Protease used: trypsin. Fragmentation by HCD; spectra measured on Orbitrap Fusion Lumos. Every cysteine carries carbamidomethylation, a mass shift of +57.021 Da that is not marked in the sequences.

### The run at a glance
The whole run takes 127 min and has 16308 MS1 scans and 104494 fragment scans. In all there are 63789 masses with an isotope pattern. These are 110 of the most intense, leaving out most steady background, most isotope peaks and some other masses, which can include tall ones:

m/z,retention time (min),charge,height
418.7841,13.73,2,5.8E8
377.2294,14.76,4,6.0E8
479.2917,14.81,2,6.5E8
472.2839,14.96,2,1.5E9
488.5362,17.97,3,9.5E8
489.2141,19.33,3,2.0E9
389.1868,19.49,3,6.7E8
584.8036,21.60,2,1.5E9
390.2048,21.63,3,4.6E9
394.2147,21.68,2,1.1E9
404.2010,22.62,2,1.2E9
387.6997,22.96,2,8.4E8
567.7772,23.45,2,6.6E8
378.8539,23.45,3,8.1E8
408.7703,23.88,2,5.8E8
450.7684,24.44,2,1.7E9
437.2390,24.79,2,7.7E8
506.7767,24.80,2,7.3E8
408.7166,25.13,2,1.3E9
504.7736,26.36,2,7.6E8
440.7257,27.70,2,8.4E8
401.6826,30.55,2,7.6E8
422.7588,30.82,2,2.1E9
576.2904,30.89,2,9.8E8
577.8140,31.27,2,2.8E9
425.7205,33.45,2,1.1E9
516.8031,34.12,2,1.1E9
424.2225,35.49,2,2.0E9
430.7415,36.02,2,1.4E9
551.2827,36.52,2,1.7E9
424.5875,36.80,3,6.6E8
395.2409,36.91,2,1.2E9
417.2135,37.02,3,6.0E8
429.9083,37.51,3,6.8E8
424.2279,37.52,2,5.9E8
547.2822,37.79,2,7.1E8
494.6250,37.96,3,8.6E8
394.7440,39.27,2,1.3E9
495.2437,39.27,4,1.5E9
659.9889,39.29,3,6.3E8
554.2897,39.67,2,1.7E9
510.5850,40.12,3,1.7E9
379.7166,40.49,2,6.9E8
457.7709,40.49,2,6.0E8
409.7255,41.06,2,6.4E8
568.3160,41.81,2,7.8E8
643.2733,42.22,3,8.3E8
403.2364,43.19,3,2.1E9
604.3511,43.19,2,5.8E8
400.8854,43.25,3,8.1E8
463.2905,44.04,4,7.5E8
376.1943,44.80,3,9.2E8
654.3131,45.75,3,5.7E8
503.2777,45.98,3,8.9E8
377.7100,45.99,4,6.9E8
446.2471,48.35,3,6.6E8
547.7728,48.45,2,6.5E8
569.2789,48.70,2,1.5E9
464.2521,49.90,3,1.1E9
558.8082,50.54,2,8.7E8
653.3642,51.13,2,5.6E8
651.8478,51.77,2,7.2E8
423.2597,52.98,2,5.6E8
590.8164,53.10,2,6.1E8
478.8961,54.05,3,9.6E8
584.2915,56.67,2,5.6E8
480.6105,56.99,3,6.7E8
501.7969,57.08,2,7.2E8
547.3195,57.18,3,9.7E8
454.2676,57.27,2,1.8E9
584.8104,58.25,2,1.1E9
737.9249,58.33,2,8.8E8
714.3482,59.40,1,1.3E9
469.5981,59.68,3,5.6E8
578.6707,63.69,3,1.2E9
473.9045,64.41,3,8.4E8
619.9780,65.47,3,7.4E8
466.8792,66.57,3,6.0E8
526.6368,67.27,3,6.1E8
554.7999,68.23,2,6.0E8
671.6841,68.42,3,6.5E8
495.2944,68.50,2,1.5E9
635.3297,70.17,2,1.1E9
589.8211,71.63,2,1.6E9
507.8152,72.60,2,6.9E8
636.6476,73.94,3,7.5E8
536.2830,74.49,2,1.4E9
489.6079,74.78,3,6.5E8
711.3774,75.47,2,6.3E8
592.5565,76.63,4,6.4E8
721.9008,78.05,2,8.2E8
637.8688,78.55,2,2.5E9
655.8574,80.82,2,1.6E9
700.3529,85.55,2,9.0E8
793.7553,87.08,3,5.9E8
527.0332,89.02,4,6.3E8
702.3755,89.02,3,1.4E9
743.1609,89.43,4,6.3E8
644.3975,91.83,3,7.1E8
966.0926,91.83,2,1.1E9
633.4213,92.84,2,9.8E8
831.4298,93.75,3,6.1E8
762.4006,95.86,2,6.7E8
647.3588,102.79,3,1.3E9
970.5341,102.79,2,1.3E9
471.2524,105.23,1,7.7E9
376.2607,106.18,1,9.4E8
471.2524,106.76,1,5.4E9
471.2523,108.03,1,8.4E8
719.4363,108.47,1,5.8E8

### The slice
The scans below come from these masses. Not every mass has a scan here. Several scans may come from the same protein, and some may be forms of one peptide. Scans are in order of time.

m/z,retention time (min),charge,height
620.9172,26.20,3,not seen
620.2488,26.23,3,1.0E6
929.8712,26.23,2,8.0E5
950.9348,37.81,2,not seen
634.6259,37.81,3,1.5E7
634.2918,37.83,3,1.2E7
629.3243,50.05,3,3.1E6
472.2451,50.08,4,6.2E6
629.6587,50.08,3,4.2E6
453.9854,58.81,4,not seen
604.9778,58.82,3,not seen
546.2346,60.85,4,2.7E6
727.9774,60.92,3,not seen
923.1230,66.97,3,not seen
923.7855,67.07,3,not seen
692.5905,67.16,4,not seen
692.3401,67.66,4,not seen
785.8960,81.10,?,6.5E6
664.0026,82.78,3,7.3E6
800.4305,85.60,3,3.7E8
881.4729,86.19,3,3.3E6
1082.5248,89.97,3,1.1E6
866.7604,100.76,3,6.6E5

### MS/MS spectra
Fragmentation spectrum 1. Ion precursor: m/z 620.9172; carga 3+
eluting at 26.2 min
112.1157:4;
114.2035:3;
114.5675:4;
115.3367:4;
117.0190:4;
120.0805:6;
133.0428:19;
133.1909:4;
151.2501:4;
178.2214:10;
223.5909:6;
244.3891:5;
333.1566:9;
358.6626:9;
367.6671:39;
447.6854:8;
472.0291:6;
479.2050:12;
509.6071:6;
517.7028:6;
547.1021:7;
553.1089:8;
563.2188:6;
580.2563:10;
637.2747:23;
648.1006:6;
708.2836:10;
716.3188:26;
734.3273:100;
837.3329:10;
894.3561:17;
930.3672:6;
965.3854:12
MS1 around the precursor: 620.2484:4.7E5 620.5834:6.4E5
Peak annotations:
  120.0805 immonium F
  133.0428 immonium C(cam)
  333.1566 b3
  358.6626 y7-H2O²⁺
  367.6671 y7²⁺
  447.6854 y8²⁺
  479.2050 y4
  563.2188 y5-NH3
  580.2563 y5
  637.2747 y6
  708.2836 b6
  716.3188 y7-H2O
  734.3273 y7
  837.3329 b7
  894.3561 y8
  965.3854 b8
Peptide call: FGQSCQEQCPGTSGCR picked at isotope +2 [near certain, 99%]

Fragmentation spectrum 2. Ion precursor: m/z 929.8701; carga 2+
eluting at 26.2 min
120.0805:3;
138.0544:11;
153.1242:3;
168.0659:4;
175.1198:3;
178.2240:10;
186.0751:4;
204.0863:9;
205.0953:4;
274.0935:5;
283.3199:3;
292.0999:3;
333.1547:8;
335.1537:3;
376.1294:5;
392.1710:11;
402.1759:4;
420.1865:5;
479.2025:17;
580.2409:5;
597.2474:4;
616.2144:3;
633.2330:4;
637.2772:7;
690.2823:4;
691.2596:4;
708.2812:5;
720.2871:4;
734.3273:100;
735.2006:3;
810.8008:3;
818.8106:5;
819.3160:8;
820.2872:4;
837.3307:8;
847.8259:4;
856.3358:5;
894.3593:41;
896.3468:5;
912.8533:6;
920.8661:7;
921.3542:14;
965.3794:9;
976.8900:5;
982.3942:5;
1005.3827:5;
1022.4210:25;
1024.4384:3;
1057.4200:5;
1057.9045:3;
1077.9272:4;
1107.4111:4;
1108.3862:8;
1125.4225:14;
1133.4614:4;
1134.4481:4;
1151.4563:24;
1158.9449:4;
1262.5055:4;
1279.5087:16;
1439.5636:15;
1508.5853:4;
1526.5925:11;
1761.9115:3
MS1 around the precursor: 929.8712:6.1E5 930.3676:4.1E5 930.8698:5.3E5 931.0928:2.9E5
Peak annotations:
  120.0805 immonium F
  175.1198 y1
  205.0953 b2
  333.1547 b3
  335.1537 y2
  376.1294 int QSC
  392.1710 y3
  402.1759 b4-H2O
  420.1865 b4
  479.2025 y4
  580.2409 y5
  637.2772 y6
  691.2596 b6-NH3
  708.2812 b6
  720.2871 y12²⁺
  734.3273 y7
  818.8106 y14-H2O²⁺
  819.3160 b7-H2O
  820.2872 b7-NH3
  837.3307 b7
  847.8259 y15-NH3²⁺
  856.3358 y15²⁺
  894.3593 y8
  920.8661 prec-H2O²⁺
  921.3542 prec-NH3²⁺
  965.3794 b8
  1005.3827 y9-NH3
  1022.4210 y9
  1107.4111 b9-H2O
  1108.3862 b9-NH3
  1125.4225 b9
  1133.4614 y10-H2O
  1134.4481 y10-NH3
  1151.4563 y10
  1262.5055 y11-NH3
  1279.5087 y11
  1439.5636 y12
  1508.5853 y13-H2O
  1526.5925 y13
Peptide call: FGQSCQEQCPGTSGCR [near certain, 99%]

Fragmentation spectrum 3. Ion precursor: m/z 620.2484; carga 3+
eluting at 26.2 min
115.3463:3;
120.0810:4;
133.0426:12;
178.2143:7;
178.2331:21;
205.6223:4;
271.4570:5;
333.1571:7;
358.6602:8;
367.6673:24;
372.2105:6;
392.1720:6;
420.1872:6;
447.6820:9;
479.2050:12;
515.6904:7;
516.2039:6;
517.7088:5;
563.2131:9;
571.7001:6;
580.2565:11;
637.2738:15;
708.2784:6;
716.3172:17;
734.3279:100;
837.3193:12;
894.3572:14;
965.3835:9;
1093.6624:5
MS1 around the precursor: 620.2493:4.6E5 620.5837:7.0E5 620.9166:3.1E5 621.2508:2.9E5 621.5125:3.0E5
Same neutral mass as scan 2, at another charge and at about the same time. Shared peaks include that scan's b6, b7, b8, y3, y4, y6, y7 and y8.
Peak annotations:
  120.0810 immonium F
  133.0426 immonium C(cam)
  333.1571 b3
  358.6602 y7-H2O²⁺
  367.6673 y7²⁺
  392.1720 y3
  420.1872 b4
  447.6820 y8²⁺
  479.2050 y4
  580.2565 y5
  637.2738 y6
  708.2784 b6
  716.3172 y7-H2O
  734.3279 y7
  837.3193 b7
  894.3572 y8
  965.3835 b8
Peptide call: FGQSCQEQCPGTSGCR [near certain, 99%]

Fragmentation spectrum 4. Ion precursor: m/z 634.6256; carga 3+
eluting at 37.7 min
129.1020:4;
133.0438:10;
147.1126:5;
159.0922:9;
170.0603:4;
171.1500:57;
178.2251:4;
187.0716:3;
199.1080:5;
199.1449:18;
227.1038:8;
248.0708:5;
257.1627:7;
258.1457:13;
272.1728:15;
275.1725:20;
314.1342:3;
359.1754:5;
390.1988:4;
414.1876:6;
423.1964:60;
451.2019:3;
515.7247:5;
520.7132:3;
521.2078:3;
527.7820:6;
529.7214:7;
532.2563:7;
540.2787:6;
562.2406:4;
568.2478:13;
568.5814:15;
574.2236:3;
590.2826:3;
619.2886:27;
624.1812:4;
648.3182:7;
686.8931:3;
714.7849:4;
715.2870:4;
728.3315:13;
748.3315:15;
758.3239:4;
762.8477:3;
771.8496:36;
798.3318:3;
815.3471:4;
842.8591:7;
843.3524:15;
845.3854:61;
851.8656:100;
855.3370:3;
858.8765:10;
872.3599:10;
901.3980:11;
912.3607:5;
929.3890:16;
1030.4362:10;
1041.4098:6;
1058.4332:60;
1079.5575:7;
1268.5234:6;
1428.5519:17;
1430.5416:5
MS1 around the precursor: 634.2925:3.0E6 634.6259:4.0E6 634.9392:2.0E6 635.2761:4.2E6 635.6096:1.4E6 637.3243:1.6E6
Peak annotations:
  129.1020 y1-H2O
  133.0438 immonium C(cam)
  147.1126 y1
  171.1500 a2
  199.1449 b2
  248.0708 int CS
  257.1627 y2-H2O
  258.1457 y2-NH3
  275.1725 y2
  359.1754 b3
  390.1988 y3
  540.2787 y9²⁺
  568.2478 y14³⁺
  568.5814 y14³⁺+i
  590.2826 y5
  648.3182 y11²⁺
  728.3315 y12²⁺
  762.8477 y13-H2O²⁺
  771.8496 y13²⁺
  842.8591 y14-H2O²⁺
  843.3524 y14-NH3²⁺
  851.8656 y14²⁺
  901.3980 y15²⁺
  1079.5575 y9
Peptide call: VVCSCTDGYRLAEDQK picked at isotope +1 [near certain, 99%]

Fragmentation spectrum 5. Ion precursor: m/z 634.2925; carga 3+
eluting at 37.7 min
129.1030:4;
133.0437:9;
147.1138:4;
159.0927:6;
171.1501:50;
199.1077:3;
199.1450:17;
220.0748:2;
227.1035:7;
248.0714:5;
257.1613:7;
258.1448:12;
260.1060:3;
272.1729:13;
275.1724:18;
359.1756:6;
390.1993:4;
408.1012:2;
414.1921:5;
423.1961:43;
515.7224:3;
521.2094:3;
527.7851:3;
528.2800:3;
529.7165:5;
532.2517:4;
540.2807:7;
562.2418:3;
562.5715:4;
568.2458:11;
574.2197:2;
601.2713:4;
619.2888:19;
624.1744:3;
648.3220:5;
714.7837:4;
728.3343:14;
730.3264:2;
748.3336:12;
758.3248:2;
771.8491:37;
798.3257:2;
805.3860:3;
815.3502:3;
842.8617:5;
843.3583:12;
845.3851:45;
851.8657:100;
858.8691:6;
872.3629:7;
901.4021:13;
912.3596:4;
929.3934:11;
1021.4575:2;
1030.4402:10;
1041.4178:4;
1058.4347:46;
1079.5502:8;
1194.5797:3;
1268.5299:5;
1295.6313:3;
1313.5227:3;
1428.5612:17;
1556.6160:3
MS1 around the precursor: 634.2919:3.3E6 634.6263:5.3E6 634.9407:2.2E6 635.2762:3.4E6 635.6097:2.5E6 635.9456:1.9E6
Peak annotations:
  129.1030 y1-H2O
  133.0437 immonium C(cam)
  147.1138 y1
  171.1501 a2
  199.1450 b2
  220.0748 int CS-CO
  248.0714 int CS
  257.1613 y2-H2O
  258.1448 y2-NH3
  260.1060 int VC
  275.1724 y2
  359.1756 b3
  390.1993 y3
  408.1012 int CSC
  540.2807 y9²⁺
  568.2458 y14³⁺
  601.2713 y15³⁺
  648.3220 y11²⁺
  728.3343 y12²⁺
  771.8491 y13²⁺
  842.8617 y14-H2O²⁺
  843.3583 y14-NH3²⁺
  851.8657 y14²⁺
  901.4021 y15²⁺
  1079.5502 y9
  1194.5797 y10
  1295.6313 y11
Peptide call: VVCSCTDGYRLAEDQK [near certain, 99%]

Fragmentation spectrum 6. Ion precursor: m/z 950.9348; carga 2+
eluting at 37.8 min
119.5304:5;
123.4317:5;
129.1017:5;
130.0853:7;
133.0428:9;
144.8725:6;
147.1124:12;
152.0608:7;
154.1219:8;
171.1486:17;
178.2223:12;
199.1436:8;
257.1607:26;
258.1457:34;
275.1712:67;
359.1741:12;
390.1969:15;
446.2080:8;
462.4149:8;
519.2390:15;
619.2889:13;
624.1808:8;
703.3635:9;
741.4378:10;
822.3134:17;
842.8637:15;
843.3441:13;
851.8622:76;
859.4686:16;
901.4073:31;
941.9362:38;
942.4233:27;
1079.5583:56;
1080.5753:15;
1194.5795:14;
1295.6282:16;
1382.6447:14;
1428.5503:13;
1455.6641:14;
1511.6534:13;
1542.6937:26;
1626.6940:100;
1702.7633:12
Same neutral mass as scan 5, at another charge and at about the same time. Recurring here: scan 5's y1, y2, y3, y9, y10, y11, y14²⁺ and y15²⁺.
Peak annotations:
  129.1017 y1-H2O
  130.0853 y1-NH3
  133.0428 immonium C(cam)
  147.1124 y1
  171.1486 a2
  199.1436 b2
  257.1607 y2-H2O
  258.1457 y2-NH3
  275.1712 y2
  359.1741 b3
  390.1969 y3
  446.2080 b4
  519.2390 y4
  703.3635 y6
  822.3134 b7
  842.8637 y14-H2O²⁺
  843.3441 y14-NH3²⁺
  851.8622 y14²⁺
  859.4686 y7
  901.4073 y15²⁺
  941.9362 prec-H2O²⁺
  942.4233 prec-NH3²⁺
  1079.5583 y9
  1194.5795 y10
  1295.6282 y11
  1382.6447 b12
  1455.6641 y12
  1511.6534 b13
  1542.6937 y13
  1626.6940 b14
Peptide call: VVCSCTDGYRLAEDQK [near certain, 99%]

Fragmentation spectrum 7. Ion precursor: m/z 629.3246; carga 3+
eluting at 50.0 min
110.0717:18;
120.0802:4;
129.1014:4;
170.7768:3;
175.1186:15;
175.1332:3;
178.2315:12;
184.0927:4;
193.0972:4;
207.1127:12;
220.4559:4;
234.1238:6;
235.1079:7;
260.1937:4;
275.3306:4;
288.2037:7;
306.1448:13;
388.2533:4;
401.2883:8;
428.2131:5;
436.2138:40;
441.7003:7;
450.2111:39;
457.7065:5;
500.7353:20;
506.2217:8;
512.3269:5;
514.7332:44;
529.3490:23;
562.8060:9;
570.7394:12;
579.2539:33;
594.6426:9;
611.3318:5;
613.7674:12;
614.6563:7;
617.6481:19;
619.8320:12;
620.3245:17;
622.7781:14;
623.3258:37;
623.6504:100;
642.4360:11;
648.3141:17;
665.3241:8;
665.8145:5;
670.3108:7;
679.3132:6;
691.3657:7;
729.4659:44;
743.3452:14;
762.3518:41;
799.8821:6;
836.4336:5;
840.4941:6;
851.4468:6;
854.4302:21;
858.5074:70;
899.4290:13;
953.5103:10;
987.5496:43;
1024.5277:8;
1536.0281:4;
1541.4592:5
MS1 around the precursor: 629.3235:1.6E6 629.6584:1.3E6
Peak annotations:
  110.0717 immonium H
  120.0802 immonium F
  175.1186 y1
  234.1238 a2
  288.2037 y2
  401.2883 y3
  441.7003 b7-NH3²⁺
  450.2111 b7²⁺
  506.2217 b8-NH3²⁺
  512.3269 y4-NH3
  514.7332 b8²⁺
  529.3490 y4
  562.8060 y9²⁺
  570.7394 b9-NH3²⁺
  579.2539 b9²⁺
  613.7674 b10-H2O²⁺
  619.8320 y10²⁺
  622.7781 b10²⁺
  623.3258 prec-H2O³⁺
  623.6504 prec-NH3³⁺
  642.4360 y5
  648.3141 b5
  670.3108 b11-H2O²⁺
  679.3132 b11²⁺
  729.4659 y6
  743.3452 b12²⁺
  762.3518 b6
  799.8821 b13²⁺
  840.4941 y7-H2O
  858.5074 y7
  899.4290 b7
  987.5496 y8
Peptide call: NFRTENHEESIQILR [near certain, 99%]

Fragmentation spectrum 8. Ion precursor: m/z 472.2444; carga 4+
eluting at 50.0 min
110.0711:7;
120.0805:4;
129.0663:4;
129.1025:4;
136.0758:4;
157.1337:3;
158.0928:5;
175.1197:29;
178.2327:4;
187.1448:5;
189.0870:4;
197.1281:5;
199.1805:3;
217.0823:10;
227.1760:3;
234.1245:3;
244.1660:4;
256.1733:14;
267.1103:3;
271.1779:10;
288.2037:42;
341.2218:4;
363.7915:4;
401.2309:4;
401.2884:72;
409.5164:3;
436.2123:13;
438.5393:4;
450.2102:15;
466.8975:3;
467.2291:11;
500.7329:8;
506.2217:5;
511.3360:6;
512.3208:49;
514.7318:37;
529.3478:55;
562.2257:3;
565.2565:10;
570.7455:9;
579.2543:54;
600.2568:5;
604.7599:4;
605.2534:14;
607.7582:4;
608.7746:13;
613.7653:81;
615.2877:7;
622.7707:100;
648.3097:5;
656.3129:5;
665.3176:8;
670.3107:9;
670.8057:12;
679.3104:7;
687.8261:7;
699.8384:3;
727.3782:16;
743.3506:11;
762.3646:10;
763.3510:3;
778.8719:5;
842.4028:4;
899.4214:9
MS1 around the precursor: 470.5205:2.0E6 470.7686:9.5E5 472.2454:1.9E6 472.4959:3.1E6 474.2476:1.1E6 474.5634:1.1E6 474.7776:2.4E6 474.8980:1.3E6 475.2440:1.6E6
The same neutral mass as scan 7, at another charge and at about the same time. Recurring here: scan 7's b9²⁺, b10²⁺, b11²⁺, b12²⁺, y1, y2, y3 and y4.
Peak annotations:
  110.0711 immonium H
  120.0805 immonium F
  158.0928 y1-NH3
  175.1197 y1
  189.0870 int ES-CO
  199.1805 int IL-CO
  217.0823 int ES
  227.1760 int IL
  234.1245 a2
  267.1103 int HE
  271.1779 y2-NH3
  288.2037 y2
  401.2884 y3
  450.2102 b7²⁺
  506.2217 b8-NH3²⁺
  511.3360 y4-H2O
  512.3208 y4-NH3
  514.7318 b8²⁺
  529.3478 y4
  570.7455 b9-NH3²⁺
  579.2543 b9²⁺
  613.7653 b10-H2O²⁺
  622.7707 b10²⁺
  648.3097 b5
  670.3107 b11-H2O²⁺
  670.8057 b11-NH3²⁺
  679.3104 b11²⁺
  743.3506 b12²⁺
  762.3646 b6
  899.4214 b7
Peptide call: NFRTENHEESIQILR [near certain, 99%]

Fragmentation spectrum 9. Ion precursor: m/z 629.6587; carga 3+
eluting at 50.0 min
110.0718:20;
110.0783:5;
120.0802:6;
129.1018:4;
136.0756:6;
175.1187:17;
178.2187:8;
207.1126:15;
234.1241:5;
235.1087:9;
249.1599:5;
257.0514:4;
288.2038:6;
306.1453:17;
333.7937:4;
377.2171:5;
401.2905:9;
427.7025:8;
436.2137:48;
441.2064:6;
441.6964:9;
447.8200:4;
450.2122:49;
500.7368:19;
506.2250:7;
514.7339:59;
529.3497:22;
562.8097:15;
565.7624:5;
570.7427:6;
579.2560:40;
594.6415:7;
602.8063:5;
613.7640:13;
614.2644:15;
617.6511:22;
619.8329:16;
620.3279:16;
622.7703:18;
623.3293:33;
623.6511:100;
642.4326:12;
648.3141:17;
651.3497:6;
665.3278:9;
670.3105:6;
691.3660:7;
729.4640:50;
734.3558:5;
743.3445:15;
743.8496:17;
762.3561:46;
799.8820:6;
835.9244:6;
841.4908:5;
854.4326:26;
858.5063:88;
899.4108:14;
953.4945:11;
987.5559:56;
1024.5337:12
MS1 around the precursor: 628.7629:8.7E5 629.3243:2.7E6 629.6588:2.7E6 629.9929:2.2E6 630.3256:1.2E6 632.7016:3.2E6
Peak annotations:
  110.0718 immonium H
  120.0802 immonium F
  175.1187 y1
  234.1241 a2
  288.2038 y2
  401.2905 y3
  441.2064 b7-H2O²⁺
  441.6964 b7-NH3²⁺
  450.2122 b7²⁺
  506.2250 b8-NH3²⁺
  514.7339 b8²⁺
  529.3497 y4
  562.8097 y9²⁺
  570.7427 b9-NH3²⁺
  579.2560 b9²⁺
  613.7640 b10-H2O²⁺
  614.2644 b10-NH3²⁺
  619.8329 y10²⁺
  622.7703 b10²⁺
  623.3293 prec-H2O³⁺
  623.6511 prec-NH3³⁺
  642.4326 y5
  648.3141 b5
  670.3105 b11-H2O²⁺
  729.4640 y6
  743.3445 b12²⁺
  743.8496 b12²⁺+i
  762.3561 b6
  799.8820 b13²⁺
  841.4908 y7-NH3
  858.5063 y7
  899.4108 b7
  987.5559 y8
Peptide call: NFRTENHEESIQILR picked at isotope +1 [near certain, 99%]

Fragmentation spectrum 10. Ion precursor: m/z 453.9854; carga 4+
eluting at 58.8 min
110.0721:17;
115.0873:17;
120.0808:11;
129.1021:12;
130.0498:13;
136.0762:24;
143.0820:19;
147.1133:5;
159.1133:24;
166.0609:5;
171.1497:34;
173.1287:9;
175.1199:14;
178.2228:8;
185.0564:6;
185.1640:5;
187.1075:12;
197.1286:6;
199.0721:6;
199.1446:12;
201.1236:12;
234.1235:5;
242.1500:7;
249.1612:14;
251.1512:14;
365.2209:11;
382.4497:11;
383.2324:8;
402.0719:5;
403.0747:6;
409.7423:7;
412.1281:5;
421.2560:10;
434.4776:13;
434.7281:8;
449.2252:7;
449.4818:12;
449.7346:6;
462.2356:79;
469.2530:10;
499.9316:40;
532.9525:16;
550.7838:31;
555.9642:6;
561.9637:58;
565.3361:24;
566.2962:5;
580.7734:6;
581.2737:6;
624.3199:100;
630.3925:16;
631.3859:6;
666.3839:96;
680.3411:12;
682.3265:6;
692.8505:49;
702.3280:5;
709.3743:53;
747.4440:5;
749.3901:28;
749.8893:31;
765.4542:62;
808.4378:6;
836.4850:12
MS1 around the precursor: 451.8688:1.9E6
Peak annotations:
  110.0721 immonium H
  120.0808 immonium F
  130.0498 b1
  136.0762 immonium Y
  159.1133 int SV-CO
  175.1199 y1
  187.1075 int SV
  199.0721 b2-H2O
  251.1512 int LH
  449.4818 prec-H2O⁴⁺
  449.7346 prec-NH3⁴⁺
  462.2356 y11³⁺
  469.2530 y8²⁺
  499.9316 y12³⁺
  532.9525 y13³⁺
  550.7838 y9²⁺
  561.9637 y14³⁺
  566.2962 b5
  624.3199 y10²⁺
  682.3265 y6
  692.8505 y11²⁺
  749.3901 y12²⁺
  749.8893 y12²⁺+i
Peptide call: (ac)-SSVLHFYVRPSGHER [near certain, 99%]
Apparently also in the isolation window: AAVTSLFAK [z=2] - b2 143.0820, y1 147.1133, b3 242.1500, y3 365.2209, y5 565.3361, y6 666.3839, y7 765.4542, y8 836.4850

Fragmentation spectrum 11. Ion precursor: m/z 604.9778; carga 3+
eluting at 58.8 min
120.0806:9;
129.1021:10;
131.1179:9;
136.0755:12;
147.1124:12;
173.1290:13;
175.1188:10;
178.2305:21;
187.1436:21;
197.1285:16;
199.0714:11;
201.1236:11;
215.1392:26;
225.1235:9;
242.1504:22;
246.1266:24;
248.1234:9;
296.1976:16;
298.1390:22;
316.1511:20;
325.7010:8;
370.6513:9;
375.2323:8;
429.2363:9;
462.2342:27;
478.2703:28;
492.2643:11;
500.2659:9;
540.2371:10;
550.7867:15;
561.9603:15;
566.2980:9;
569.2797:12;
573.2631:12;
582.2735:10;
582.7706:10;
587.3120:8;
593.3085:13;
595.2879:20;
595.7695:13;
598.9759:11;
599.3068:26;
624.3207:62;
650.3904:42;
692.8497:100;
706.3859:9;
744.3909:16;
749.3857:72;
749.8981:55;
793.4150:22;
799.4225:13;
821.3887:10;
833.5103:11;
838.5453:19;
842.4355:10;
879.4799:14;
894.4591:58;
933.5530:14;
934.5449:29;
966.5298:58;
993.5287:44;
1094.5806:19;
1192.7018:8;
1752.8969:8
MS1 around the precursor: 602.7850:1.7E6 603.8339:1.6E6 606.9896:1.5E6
Same neutral mass as scan 10, at another charge and at about the same time. Shared peaks include that scan's b5, y1, y9²⁺, y10²⁺, y11²⁺, y12²⁺ and y14³⁺.
Peak annotations:
  120.0806 immonium F
  136.0755 immonium Y
  175.1188 y1
  199.0714 b2-H2O
  298.1390 b3-H2O
  316.1511 b3
  429.2363 b4
  550.7867 y9²⁺
  561.9603 y14³⁺
  566.2980 b5
  598.9759 prec-H2O³⁺
  599.3068 prec-NH3³⁺
  624.3207 y10²⁺
  692.8497 y11²⁺
  749.3857 y12²⁺
  842.4355 y14²⁺
Peptide call: (ac)-SSVLHFYVRPSGHER [very likely, 90%]
Apparently also in the isolation window: ITVTSEVPFSK [z=2] - y1 147.1124, b2 215.1392, y4 478.2703, y7 793.4150, y8 894.4591, y9 993.5287, y10 1094.5806

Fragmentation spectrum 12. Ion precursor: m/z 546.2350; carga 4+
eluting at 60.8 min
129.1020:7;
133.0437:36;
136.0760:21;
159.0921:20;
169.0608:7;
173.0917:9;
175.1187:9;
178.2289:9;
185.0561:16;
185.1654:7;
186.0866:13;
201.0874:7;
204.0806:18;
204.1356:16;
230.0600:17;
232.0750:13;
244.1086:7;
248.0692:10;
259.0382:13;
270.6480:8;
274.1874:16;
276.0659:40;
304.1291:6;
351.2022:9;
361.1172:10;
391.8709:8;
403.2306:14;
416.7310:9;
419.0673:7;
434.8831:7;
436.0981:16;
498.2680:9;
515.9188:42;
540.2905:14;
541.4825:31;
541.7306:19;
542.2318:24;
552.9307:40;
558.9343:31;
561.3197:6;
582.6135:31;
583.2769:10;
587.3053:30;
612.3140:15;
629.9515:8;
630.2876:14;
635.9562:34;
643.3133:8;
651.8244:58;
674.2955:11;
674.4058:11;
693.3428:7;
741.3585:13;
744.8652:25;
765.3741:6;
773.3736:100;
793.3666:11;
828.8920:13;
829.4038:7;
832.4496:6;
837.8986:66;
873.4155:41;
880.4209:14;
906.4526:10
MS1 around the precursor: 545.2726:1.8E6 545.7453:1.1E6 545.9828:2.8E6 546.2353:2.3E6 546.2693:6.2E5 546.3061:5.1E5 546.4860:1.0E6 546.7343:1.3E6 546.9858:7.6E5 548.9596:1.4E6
Peak annotations:
  133.0437 a1
  159.0921 immonium W
  173.0917 int AE-CO
  175.1187 y1
  201.0874 int AE
  204.0806 int CA-CO
  232.0750 int CA
  244.1086 int GW
  248.0692 a2
  270.6480 y4²⁺
  274.1874 y2
  276.0659 b2
  361.1172 int CAE
  391.8709 y9³⁺
  403.2306 y3
  434.8831 y10³⁺
  436.0981 b3
  515.9188 y12³⁺
  540.2905 y4
  541.4825 prec-H2O⁴⁺
  541.7306 prec-NH3⁴⁺
  558.9343 y13³⁺
  582.6135 y14³⁺
  587.3053 y9²⁺
  635.9562 y15³⁺
  643.3133 y10-NH3²⁺
  651.8244 y10²⁺
  674.2955 y16³⁺
  744.8652 y11²⁺
  773.3736 y12²⁺
  828.8920 y13-H2O²⁺
  837.8986 y13²⁺
  873.4155 y14²⁺
Peptide call: CDCAEGWEGRFCLHEVR picked at isotope +1 [near certain, 99%]

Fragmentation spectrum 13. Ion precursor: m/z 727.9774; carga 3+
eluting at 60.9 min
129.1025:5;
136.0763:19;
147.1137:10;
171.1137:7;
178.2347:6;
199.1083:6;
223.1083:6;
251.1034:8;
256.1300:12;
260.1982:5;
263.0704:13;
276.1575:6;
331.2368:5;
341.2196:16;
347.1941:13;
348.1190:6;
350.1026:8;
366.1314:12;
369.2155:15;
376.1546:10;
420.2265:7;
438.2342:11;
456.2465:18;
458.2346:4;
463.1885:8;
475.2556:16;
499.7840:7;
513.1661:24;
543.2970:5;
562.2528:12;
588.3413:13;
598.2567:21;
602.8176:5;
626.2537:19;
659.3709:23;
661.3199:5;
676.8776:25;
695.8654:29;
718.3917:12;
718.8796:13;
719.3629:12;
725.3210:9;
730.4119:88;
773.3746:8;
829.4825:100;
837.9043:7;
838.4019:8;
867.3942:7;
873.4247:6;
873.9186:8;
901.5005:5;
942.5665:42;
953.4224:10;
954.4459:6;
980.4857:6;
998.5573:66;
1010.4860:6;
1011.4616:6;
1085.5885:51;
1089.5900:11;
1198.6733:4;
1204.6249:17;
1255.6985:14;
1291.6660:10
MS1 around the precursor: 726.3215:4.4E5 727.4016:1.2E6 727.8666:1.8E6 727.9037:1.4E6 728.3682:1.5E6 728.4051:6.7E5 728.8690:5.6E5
Peak annotations:
  773.3746 y12²⁺
  837.9043 y13²⁺
  838.4019 y13²⁺+i
  873.4247 y14²⁺
  873.9186 y14²⁺+i
  953.4224 y15²⁺
Peptide call: CDCAEGWEGRFCLHEVR picked at isotope +1 [likely, 75%]

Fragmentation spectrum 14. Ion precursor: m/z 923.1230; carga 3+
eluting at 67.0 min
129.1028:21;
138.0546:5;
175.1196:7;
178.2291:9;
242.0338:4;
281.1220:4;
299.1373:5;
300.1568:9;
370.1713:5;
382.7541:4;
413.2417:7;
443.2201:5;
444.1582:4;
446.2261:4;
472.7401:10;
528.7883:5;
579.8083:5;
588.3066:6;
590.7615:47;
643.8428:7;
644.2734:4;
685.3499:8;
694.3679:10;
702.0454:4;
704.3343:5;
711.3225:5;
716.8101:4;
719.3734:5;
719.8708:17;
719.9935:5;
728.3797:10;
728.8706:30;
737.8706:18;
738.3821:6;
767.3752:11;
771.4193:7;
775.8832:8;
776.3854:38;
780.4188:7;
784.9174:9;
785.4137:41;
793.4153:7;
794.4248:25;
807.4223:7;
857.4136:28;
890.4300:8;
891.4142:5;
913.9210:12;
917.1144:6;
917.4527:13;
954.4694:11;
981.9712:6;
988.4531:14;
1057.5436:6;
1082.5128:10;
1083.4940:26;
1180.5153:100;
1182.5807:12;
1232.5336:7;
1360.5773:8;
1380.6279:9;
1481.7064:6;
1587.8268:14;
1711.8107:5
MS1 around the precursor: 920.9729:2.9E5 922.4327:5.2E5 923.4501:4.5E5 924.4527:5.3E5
Peak annotations:
  175.1196 y1
  472.7401 b8²⁺
  579.8083 b10²⁺
  590.7615 y9²⁺
  643.8428 b11²⁺
  685.3499 b12-H2O²⁺
  694.3679 b12²⁺
  728.8706 b13-H2O²⁺
  737.8706 b13²⁺
  785.4137 b14-H2O²⁺
  794.4248 b14²⁺
  807.4223 b7
  917.1144 prec-H2O³⁺
  917.4527 prec-NH3³⁺
  1057.5436 b9
  1180.5153 y9
  1380.6279 y11
  1587.8268 b14
Peptide call: HLRLDGN(deam)HITQTSLPPDMYECLR [likely, 80%]

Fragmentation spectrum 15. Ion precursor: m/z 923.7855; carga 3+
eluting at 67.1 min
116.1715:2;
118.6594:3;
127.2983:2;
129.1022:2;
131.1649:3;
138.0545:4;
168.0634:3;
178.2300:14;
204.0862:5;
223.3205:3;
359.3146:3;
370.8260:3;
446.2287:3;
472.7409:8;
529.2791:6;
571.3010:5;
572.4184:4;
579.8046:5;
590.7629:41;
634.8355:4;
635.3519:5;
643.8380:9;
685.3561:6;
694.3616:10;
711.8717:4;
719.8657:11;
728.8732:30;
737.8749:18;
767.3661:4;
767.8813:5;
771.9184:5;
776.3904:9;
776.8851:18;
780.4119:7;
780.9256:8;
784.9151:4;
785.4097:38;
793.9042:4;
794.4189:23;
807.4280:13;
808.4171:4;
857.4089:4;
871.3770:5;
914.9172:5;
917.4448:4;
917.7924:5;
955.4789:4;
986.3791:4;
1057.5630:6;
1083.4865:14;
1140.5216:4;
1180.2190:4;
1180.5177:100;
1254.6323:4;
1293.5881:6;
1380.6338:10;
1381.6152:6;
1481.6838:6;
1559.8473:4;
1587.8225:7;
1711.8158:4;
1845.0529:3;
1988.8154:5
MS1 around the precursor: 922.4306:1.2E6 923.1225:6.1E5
Peak annotations:
  472.7409 b8²⁺
  529.2791 b9²⁺
  571.3010 b10-NH3²⁺
  579.8046 b10²⁺
  590.7629 y9²⁺
  634.8355 b11-H2O²⁺
  643.8380 b11²⁺
  685.3561 b12-H2O²⁺
  694.3616 b12²⁺
  728.8732 b13-H2O²⁺
  737.8749 b13²⁺
  785.4097 b14-H2O²⁺
  794.4189 b14²⁺
  871.3770 y6
  917.4448 prec-NH3³⁺
  1057.5630 b9
  1180.5177 y9
  1293.5881 y10
  1380.6338 y11
  1481.6838 y12
  1587.8225 b14
Peptide call: HLRLDGN(deam)HITQTSLPPDMYECLR picked at isotope +2 [likely, 65%]

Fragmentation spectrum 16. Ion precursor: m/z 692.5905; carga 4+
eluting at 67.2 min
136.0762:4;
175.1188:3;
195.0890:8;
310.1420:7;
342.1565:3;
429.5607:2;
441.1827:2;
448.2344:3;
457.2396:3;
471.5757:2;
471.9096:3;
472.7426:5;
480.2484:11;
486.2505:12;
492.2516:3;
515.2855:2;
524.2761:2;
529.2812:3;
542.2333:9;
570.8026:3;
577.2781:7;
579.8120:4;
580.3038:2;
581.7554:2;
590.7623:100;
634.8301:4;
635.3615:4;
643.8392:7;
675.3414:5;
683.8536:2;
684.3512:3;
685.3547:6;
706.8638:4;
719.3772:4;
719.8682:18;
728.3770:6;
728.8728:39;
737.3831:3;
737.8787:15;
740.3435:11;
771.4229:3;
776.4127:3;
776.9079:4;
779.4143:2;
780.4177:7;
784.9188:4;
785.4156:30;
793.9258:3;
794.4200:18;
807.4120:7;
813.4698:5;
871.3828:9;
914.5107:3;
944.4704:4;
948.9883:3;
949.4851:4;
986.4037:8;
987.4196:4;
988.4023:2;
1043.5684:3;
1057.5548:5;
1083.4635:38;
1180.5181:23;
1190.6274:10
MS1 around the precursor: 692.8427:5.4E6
Peak annotations:
  136.0762 immonium Y
  175.1188 y1
  310.1420 int PPD
  429.5607 b11³⁺
  441.1827 int PPDM
  448.2344 y3
  472.7426 b8²⁺
  492.2516 b13³⁺
  529.2812 b9²⁺
  542.2333 y8²⁺
  570.8026 b10-H2O²⁺
  577.2781 y4
  579.8120 b10²⁺
  581.7554 y9-H2O²⁺
  590.7623 y9²⁺
  634.8301 b11-H2O²⁺
  635.3615 b5
  643.8392 b11²⁺
  685.3547 b12-H2O²⁺
  728.8728 b13-H2O²⁺
  737.8787 b13²⁺
  740.3435 y5
  779.4143 a7
  785.4156 b14-H2O²⁺
  794.4200 b14²⁺
  807.4120 b7
  871.3828 y6
  944.4704 b8
  948.9883 b17²⁺
  949.4851 b17²⁺+i
  986.4037 y7
  1057.5548 b9
  1083.4635 y8
  1180.5181 y9
Peptide call: HLRLDGN(deam)HITQTSLPPDMYECLR [very likely, 95%]

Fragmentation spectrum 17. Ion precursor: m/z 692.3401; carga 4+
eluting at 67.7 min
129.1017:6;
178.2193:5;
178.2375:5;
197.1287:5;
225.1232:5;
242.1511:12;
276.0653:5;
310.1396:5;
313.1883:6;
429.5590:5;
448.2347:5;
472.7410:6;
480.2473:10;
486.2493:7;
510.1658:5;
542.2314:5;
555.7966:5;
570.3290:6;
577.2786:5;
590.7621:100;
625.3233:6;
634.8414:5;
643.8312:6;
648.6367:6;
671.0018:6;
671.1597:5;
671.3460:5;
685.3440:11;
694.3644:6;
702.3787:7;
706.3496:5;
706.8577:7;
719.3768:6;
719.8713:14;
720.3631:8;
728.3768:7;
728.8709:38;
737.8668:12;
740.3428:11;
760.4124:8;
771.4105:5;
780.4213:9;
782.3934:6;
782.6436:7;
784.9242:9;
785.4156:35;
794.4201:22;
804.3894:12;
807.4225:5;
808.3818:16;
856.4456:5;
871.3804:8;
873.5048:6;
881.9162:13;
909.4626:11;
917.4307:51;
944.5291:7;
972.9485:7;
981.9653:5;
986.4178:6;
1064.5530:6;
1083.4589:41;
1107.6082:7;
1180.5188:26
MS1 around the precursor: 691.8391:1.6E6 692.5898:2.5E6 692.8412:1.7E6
Compared with scan 16, this peptide measures about 1.00 Da lighter. Shared peaks include scan 16's y4, y5, y6, y7, y8, y8²⁺, y9 and y9²⁺.
Peak annotations:
  310.1396 int PPD
  448.2347 y3
  542.2314 y8²⁺
  577.2786 y4
  590.7621 y9²⁺
  728.3768 b13-H2O²⁺
  728.8709 b13-NH3²⁺
  740.3428 y5
  784.9242 b14-H2O²⁺
  785.4156 b14-NH3²⁺
  871.3804 y6
  986.4178 y7
  1083.4589 y8
  1180.5188 y9
Peptide call: HLRLDGNHITQTSLPPDMYECLR [very likely, 90%]

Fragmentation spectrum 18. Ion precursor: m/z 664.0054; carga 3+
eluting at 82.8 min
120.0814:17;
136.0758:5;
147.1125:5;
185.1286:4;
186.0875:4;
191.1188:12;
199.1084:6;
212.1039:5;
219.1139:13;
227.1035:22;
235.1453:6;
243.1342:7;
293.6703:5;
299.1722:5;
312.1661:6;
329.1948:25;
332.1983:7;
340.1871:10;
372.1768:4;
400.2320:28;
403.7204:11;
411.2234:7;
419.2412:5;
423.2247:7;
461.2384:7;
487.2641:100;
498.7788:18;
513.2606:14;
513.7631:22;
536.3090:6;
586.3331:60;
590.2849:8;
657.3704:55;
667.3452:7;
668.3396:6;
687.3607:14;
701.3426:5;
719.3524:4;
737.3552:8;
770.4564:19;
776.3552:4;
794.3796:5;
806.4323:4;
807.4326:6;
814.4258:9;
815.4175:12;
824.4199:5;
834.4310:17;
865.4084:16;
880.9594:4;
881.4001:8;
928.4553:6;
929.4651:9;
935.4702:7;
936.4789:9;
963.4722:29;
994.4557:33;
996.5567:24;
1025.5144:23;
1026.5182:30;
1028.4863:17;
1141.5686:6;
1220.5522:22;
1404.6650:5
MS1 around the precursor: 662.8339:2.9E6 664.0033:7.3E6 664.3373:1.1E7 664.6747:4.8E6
Peak annotations:
  120.0814 immonium F
  185.1286 int LA
  191.1188 a2
  199.1084 int EP-CO
  219.1139 b2
  227.1035 int EP
  243.1342 int LE
  293.6703 y6²⁺
  312.1661 y3-NH3
  329.1948 y3
  332.1983 b3
  340.1871 int PEL
  372.1768 int LEE
  400.2320 y4
  411.2234 int PELA
  461.2384 b4
  487.2641 y5
  498.7788 y10²⁺
  586.3331 y6
  590.2849 b5
  657.3704 y7
  737.3552 b6
  770.4564 y8
  794.3796 b7
  865.4084 b8
  994.4557 b9
  996.5567 y10
  1220.5522 b11
  1404.6650 b13
Peptide call: AFLEEFGAEPELAVSAPGR [near certain, 99%]
Apparently also in the isolation window: YVRPGGGFEPNFMLFEK [z=3] - y1 147.1125, b3 419.2412, y3 423.2247, y4 536.3090, b7 687.3607, y6 814.4258, b8 834.4310, b9 963.4722, y8 1025.5144

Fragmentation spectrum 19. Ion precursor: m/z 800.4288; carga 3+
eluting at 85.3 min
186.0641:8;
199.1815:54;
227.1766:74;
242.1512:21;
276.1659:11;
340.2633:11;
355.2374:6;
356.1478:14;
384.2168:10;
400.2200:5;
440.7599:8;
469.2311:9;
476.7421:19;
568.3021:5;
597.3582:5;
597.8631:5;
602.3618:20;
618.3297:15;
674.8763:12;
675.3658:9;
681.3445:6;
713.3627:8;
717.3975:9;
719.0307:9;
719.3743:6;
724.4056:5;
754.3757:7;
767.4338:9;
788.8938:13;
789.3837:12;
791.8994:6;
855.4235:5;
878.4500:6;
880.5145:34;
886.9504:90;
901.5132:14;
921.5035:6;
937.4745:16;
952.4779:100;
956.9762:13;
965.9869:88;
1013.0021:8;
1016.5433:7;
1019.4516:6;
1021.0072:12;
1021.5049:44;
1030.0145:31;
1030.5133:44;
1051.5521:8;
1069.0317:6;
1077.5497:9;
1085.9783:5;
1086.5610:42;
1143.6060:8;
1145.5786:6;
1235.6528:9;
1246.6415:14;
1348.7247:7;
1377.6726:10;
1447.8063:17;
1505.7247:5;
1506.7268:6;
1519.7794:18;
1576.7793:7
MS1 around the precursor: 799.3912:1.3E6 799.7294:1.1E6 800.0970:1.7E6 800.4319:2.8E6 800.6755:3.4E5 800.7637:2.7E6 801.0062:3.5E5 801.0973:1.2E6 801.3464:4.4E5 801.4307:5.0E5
Peak annotations:
  276.1659 y2
  356.1478 int PEE
  384.2168 b7²⁺
  440.7599 b8²⁺
  469.2311 int IPEE
  476.7421 y8²⁺
  568.3021 int PEELV
  618.3297 b11²⁺
  674.8763 b12²⁺
  724.4056 b13²⁺
  754.3757 y6
  767.4338 b7
  855.4235 y7
  880.5145 b8
  952.4779 y8
  1051.5521 y9
  1235.6528 b11
  1348.7247 b12
  1447.8063 b13
  1519.7794 y13
Peptide call: GRPVPM(ox)LIPEELVPTYSLDTR [very likely, 90%]
Apparently also in the isolation window: ILLQGTPVAQMTEDAIDGERLK [z=3] - b2 227.1766, b3 340.2633, y5 602.3618, y6 717.3975, y8 901.5132, y9 1016.5433, y10 1145.5786, y11 1246.6415, y12 1377.6726, y14 1576.7793

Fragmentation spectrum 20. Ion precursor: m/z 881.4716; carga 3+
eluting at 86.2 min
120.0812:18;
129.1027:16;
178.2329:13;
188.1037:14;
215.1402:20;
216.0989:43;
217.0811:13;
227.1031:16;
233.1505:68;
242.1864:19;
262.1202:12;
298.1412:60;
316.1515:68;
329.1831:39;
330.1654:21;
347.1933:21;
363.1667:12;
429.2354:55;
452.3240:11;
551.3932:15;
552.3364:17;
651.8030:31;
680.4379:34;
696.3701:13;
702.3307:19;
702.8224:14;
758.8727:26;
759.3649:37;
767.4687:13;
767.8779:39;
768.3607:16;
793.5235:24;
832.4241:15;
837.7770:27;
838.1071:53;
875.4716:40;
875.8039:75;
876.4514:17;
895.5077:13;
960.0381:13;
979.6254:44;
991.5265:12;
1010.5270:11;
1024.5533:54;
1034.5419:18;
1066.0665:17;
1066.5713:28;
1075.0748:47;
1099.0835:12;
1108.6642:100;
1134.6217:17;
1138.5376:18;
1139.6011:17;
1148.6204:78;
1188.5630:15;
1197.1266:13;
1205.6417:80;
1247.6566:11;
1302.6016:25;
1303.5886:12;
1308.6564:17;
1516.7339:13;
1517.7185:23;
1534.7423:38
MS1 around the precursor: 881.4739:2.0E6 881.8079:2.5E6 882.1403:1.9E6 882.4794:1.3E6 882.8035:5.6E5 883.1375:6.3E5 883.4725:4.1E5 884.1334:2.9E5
Peak annotations:
  120.0812 immonium F
  188.1037 int NT-CO
  215.1402 y2-H2O
  216.0989 int NT
  217.0811 b2
  227.1031 int EP
  233.1505 y2
  242.1864 int IK
  262.1202 int FN
  298.1412 b3-H2O
  316.1515 b3
  329.1831 y3-H2O
  330.1654 y3-NH3
  347.1933 y3
  363.1667 int TFN
  429.2354 b4
  452.3240 int IKPL
  758.8727 y13-H2O²⁺
  759.3649 y13-NH3²⁺
  767.4687 b7
  767.8779 y13²⁺
  875.4716 prec-H2O³⁺
  875.8039 prec-NH3³⁺
  895.5077 b16²⁺
  960.0381 b17²⁺
  979.6254 b9
  1024.5533 b18²⁺
  1034.5419 y18-H2O²⁺
  1066.0665 b19-H2O²⁺
  1066.5713 b19-NH3²⁺
  1075.0748 b19²⁺
  1099.0835 y19-NH3²⁺
  1108.6642 b10
  1138.5376 y9
  1139.6011 b20-H2O²⁺
  1148.6204 b20²⁺
  1197.1266 b21-NH3²⁺
  1205.6417 b21²⁺
  1247.6566 b22-NH3²⁺
  1308.6564 y11
  1516.7339 y13-H2O
  1517.7185 y13-NH3
  1534.7423 y13
Peptide call: DTVIKPLLVEPEGIEREETFNTL [near certain, 99%]

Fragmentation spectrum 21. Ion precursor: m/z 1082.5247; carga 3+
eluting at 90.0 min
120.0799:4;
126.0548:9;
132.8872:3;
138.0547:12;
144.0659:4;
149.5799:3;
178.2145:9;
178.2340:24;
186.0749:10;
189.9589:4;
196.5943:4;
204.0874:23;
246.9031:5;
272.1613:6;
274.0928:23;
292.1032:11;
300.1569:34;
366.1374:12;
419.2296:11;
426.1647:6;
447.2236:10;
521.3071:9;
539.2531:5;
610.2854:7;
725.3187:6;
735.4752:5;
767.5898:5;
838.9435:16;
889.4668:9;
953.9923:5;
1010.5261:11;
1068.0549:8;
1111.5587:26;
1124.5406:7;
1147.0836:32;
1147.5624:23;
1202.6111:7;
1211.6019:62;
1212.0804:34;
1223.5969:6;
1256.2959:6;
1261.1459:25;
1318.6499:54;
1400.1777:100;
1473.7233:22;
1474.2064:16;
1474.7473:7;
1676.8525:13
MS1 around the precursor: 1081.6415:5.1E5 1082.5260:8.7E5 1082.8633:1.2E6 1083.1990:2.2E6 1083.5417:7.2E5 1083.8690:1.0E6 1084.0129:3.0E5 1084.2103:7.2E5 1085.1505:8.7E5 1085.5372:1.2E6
Peak annotations:
  120.0799 immonium F
  272.1613 a3
  300.1569 b3
  419.2296 a4
  447.2236 b4
  521.3071 y4
  539.2531 int DLFY
  610.2854 b5
  725.3187 b6
  838.9435 y14²⁺
  889.4668 y15²⁺
  953.9923 y16²⁺
  1010.5261 y17²⁺
  1068.0549 y18²⁺
  1111.5587 y19²⁺
  1124.5406 y9
  1147.0836 y20²⁺
  1202.6111 y21-H2O²⁺
  1211.6019 y21²⁺
  1223.5969 y10
  1261.1459 y22²⁺
  1318.6499 y23²⁺
  1400.1777 y24²⁺
  1473.7233 y25²⁺
  1676.8525 y14
Peptide call: ADLFYDVEASDLETPKDIVTNCEVFNLK [near certain, 99%]

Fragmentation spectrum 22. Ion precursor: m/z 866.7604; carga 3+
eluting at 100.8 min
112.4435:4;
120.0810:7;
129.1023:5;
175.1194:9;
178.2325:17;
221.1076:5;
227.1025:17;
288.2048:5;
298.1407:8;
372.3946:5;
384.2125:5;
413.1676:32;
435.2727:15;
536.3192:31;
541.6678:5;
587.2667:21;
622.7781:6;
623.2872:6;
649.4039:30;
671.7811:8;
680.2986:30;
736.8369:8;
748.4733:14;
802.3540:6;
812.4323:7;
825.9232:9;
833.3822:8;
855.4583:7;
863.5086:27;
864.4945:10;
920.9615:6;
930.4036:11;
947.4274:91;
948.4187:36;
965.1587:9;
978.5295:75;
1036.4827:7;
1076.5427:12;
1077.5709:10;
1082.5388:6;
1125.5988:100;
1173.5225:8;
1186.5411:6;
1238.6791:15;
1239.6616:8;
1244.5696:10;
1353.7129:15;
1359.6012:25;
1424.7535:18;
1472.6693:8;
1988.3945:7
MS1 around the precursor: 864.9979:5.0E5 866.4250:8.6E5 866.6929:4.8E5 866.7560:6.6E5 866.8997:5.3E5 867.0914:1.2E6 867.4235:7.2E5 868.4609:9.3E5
Peak annotations:
  120.0810 immonium F
  175.1194 y1
  227.1025 int PE
  288.2048 y2
  298.1407 int PEA
  413.1676 int PEAD
  435.2727 y3
  536.3192 y4
  587.2667 b11²⁺
  622.7781 b12²⁺
  649.4039 y5
  671.7811 b13-NH3²⁺
  680.2986 b13²⁺
  736.8369 b14²⁺
  748.4733 y6
  825.9232 y14²⁺
  833.3822 b8
  863.5086 y7
  930.4036 b9-NH3
  947.4274 b9
  978.5295 y8
  1125.5988 y9
  1173.5225 b11
  1238.6791 y10
  1244.5696 b12
  1353.7129 y11
  1359.6012 b13
  1424.7535 y12
  1472.6693 b14
Peptide call: KGMGQTETNPEADLFDDVITFIR picked at isotope +1 [very likely, 90%]

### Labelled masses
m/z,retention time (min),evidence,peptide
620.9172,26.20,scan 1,FGQSCQEQCPGTSGCR picked at isotope +2
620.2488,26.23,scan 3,FGQSCQEQCPGTSGCR
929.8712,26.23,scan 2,FGQSCQEQCPGTSGCR
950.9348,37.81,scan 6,VVCSCTDGYRLAEDQK
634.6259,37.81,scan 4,VVCSCTDGYRLAEDQK picked at isotope +1
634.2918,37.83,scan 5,VVCSCTDGYRLAEDQK
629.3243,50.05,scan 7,NFRTENHEESIQILR
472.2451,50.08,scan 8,NFRTENHEESIQILR
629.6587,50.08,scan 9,NFRTENHEESIQILR picked at isotope +1
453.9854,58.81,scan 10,(ac)-SSVLHFYVRPSGHER
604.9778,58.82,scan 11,(ac)-SSVLHFYVRPSGHER
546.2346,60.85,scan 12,CDCAEGWEGRFCLHEVR picked at isotope +1
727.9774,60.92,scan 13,CDCAEGWEGRFCLHEVR picked at isotope +1 (uncertain)
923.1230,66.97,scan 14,HLRLDGN(deam)HITQTSLPPDMYECLR (uncertain)
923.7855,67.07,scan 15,HLRLDGN(deam)HITQTSLPPDMYECLR picked at isotope +2 (uncertain)
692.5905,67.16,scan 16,HLRLDGN(deam)HITQTSLPPDMYECLR
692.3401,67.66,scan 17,HLRLDGNHITQTSLPPDMYECLR
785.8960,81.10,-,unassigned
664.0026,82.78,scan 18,AFLEEFGAEPELAVSAPGR
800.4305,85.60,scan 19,GRPVPM(ox)LIPEELVPTYSLDTR
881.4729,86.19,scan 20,DTVIKPLLVEPEGIEREETFNTL
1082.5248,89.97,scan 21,ADLFYDVEASDLETPKDIVTNCEVFNLK
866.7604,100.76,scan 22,KGMGQTETNPEADLFDDVITFIR picked at isotope +1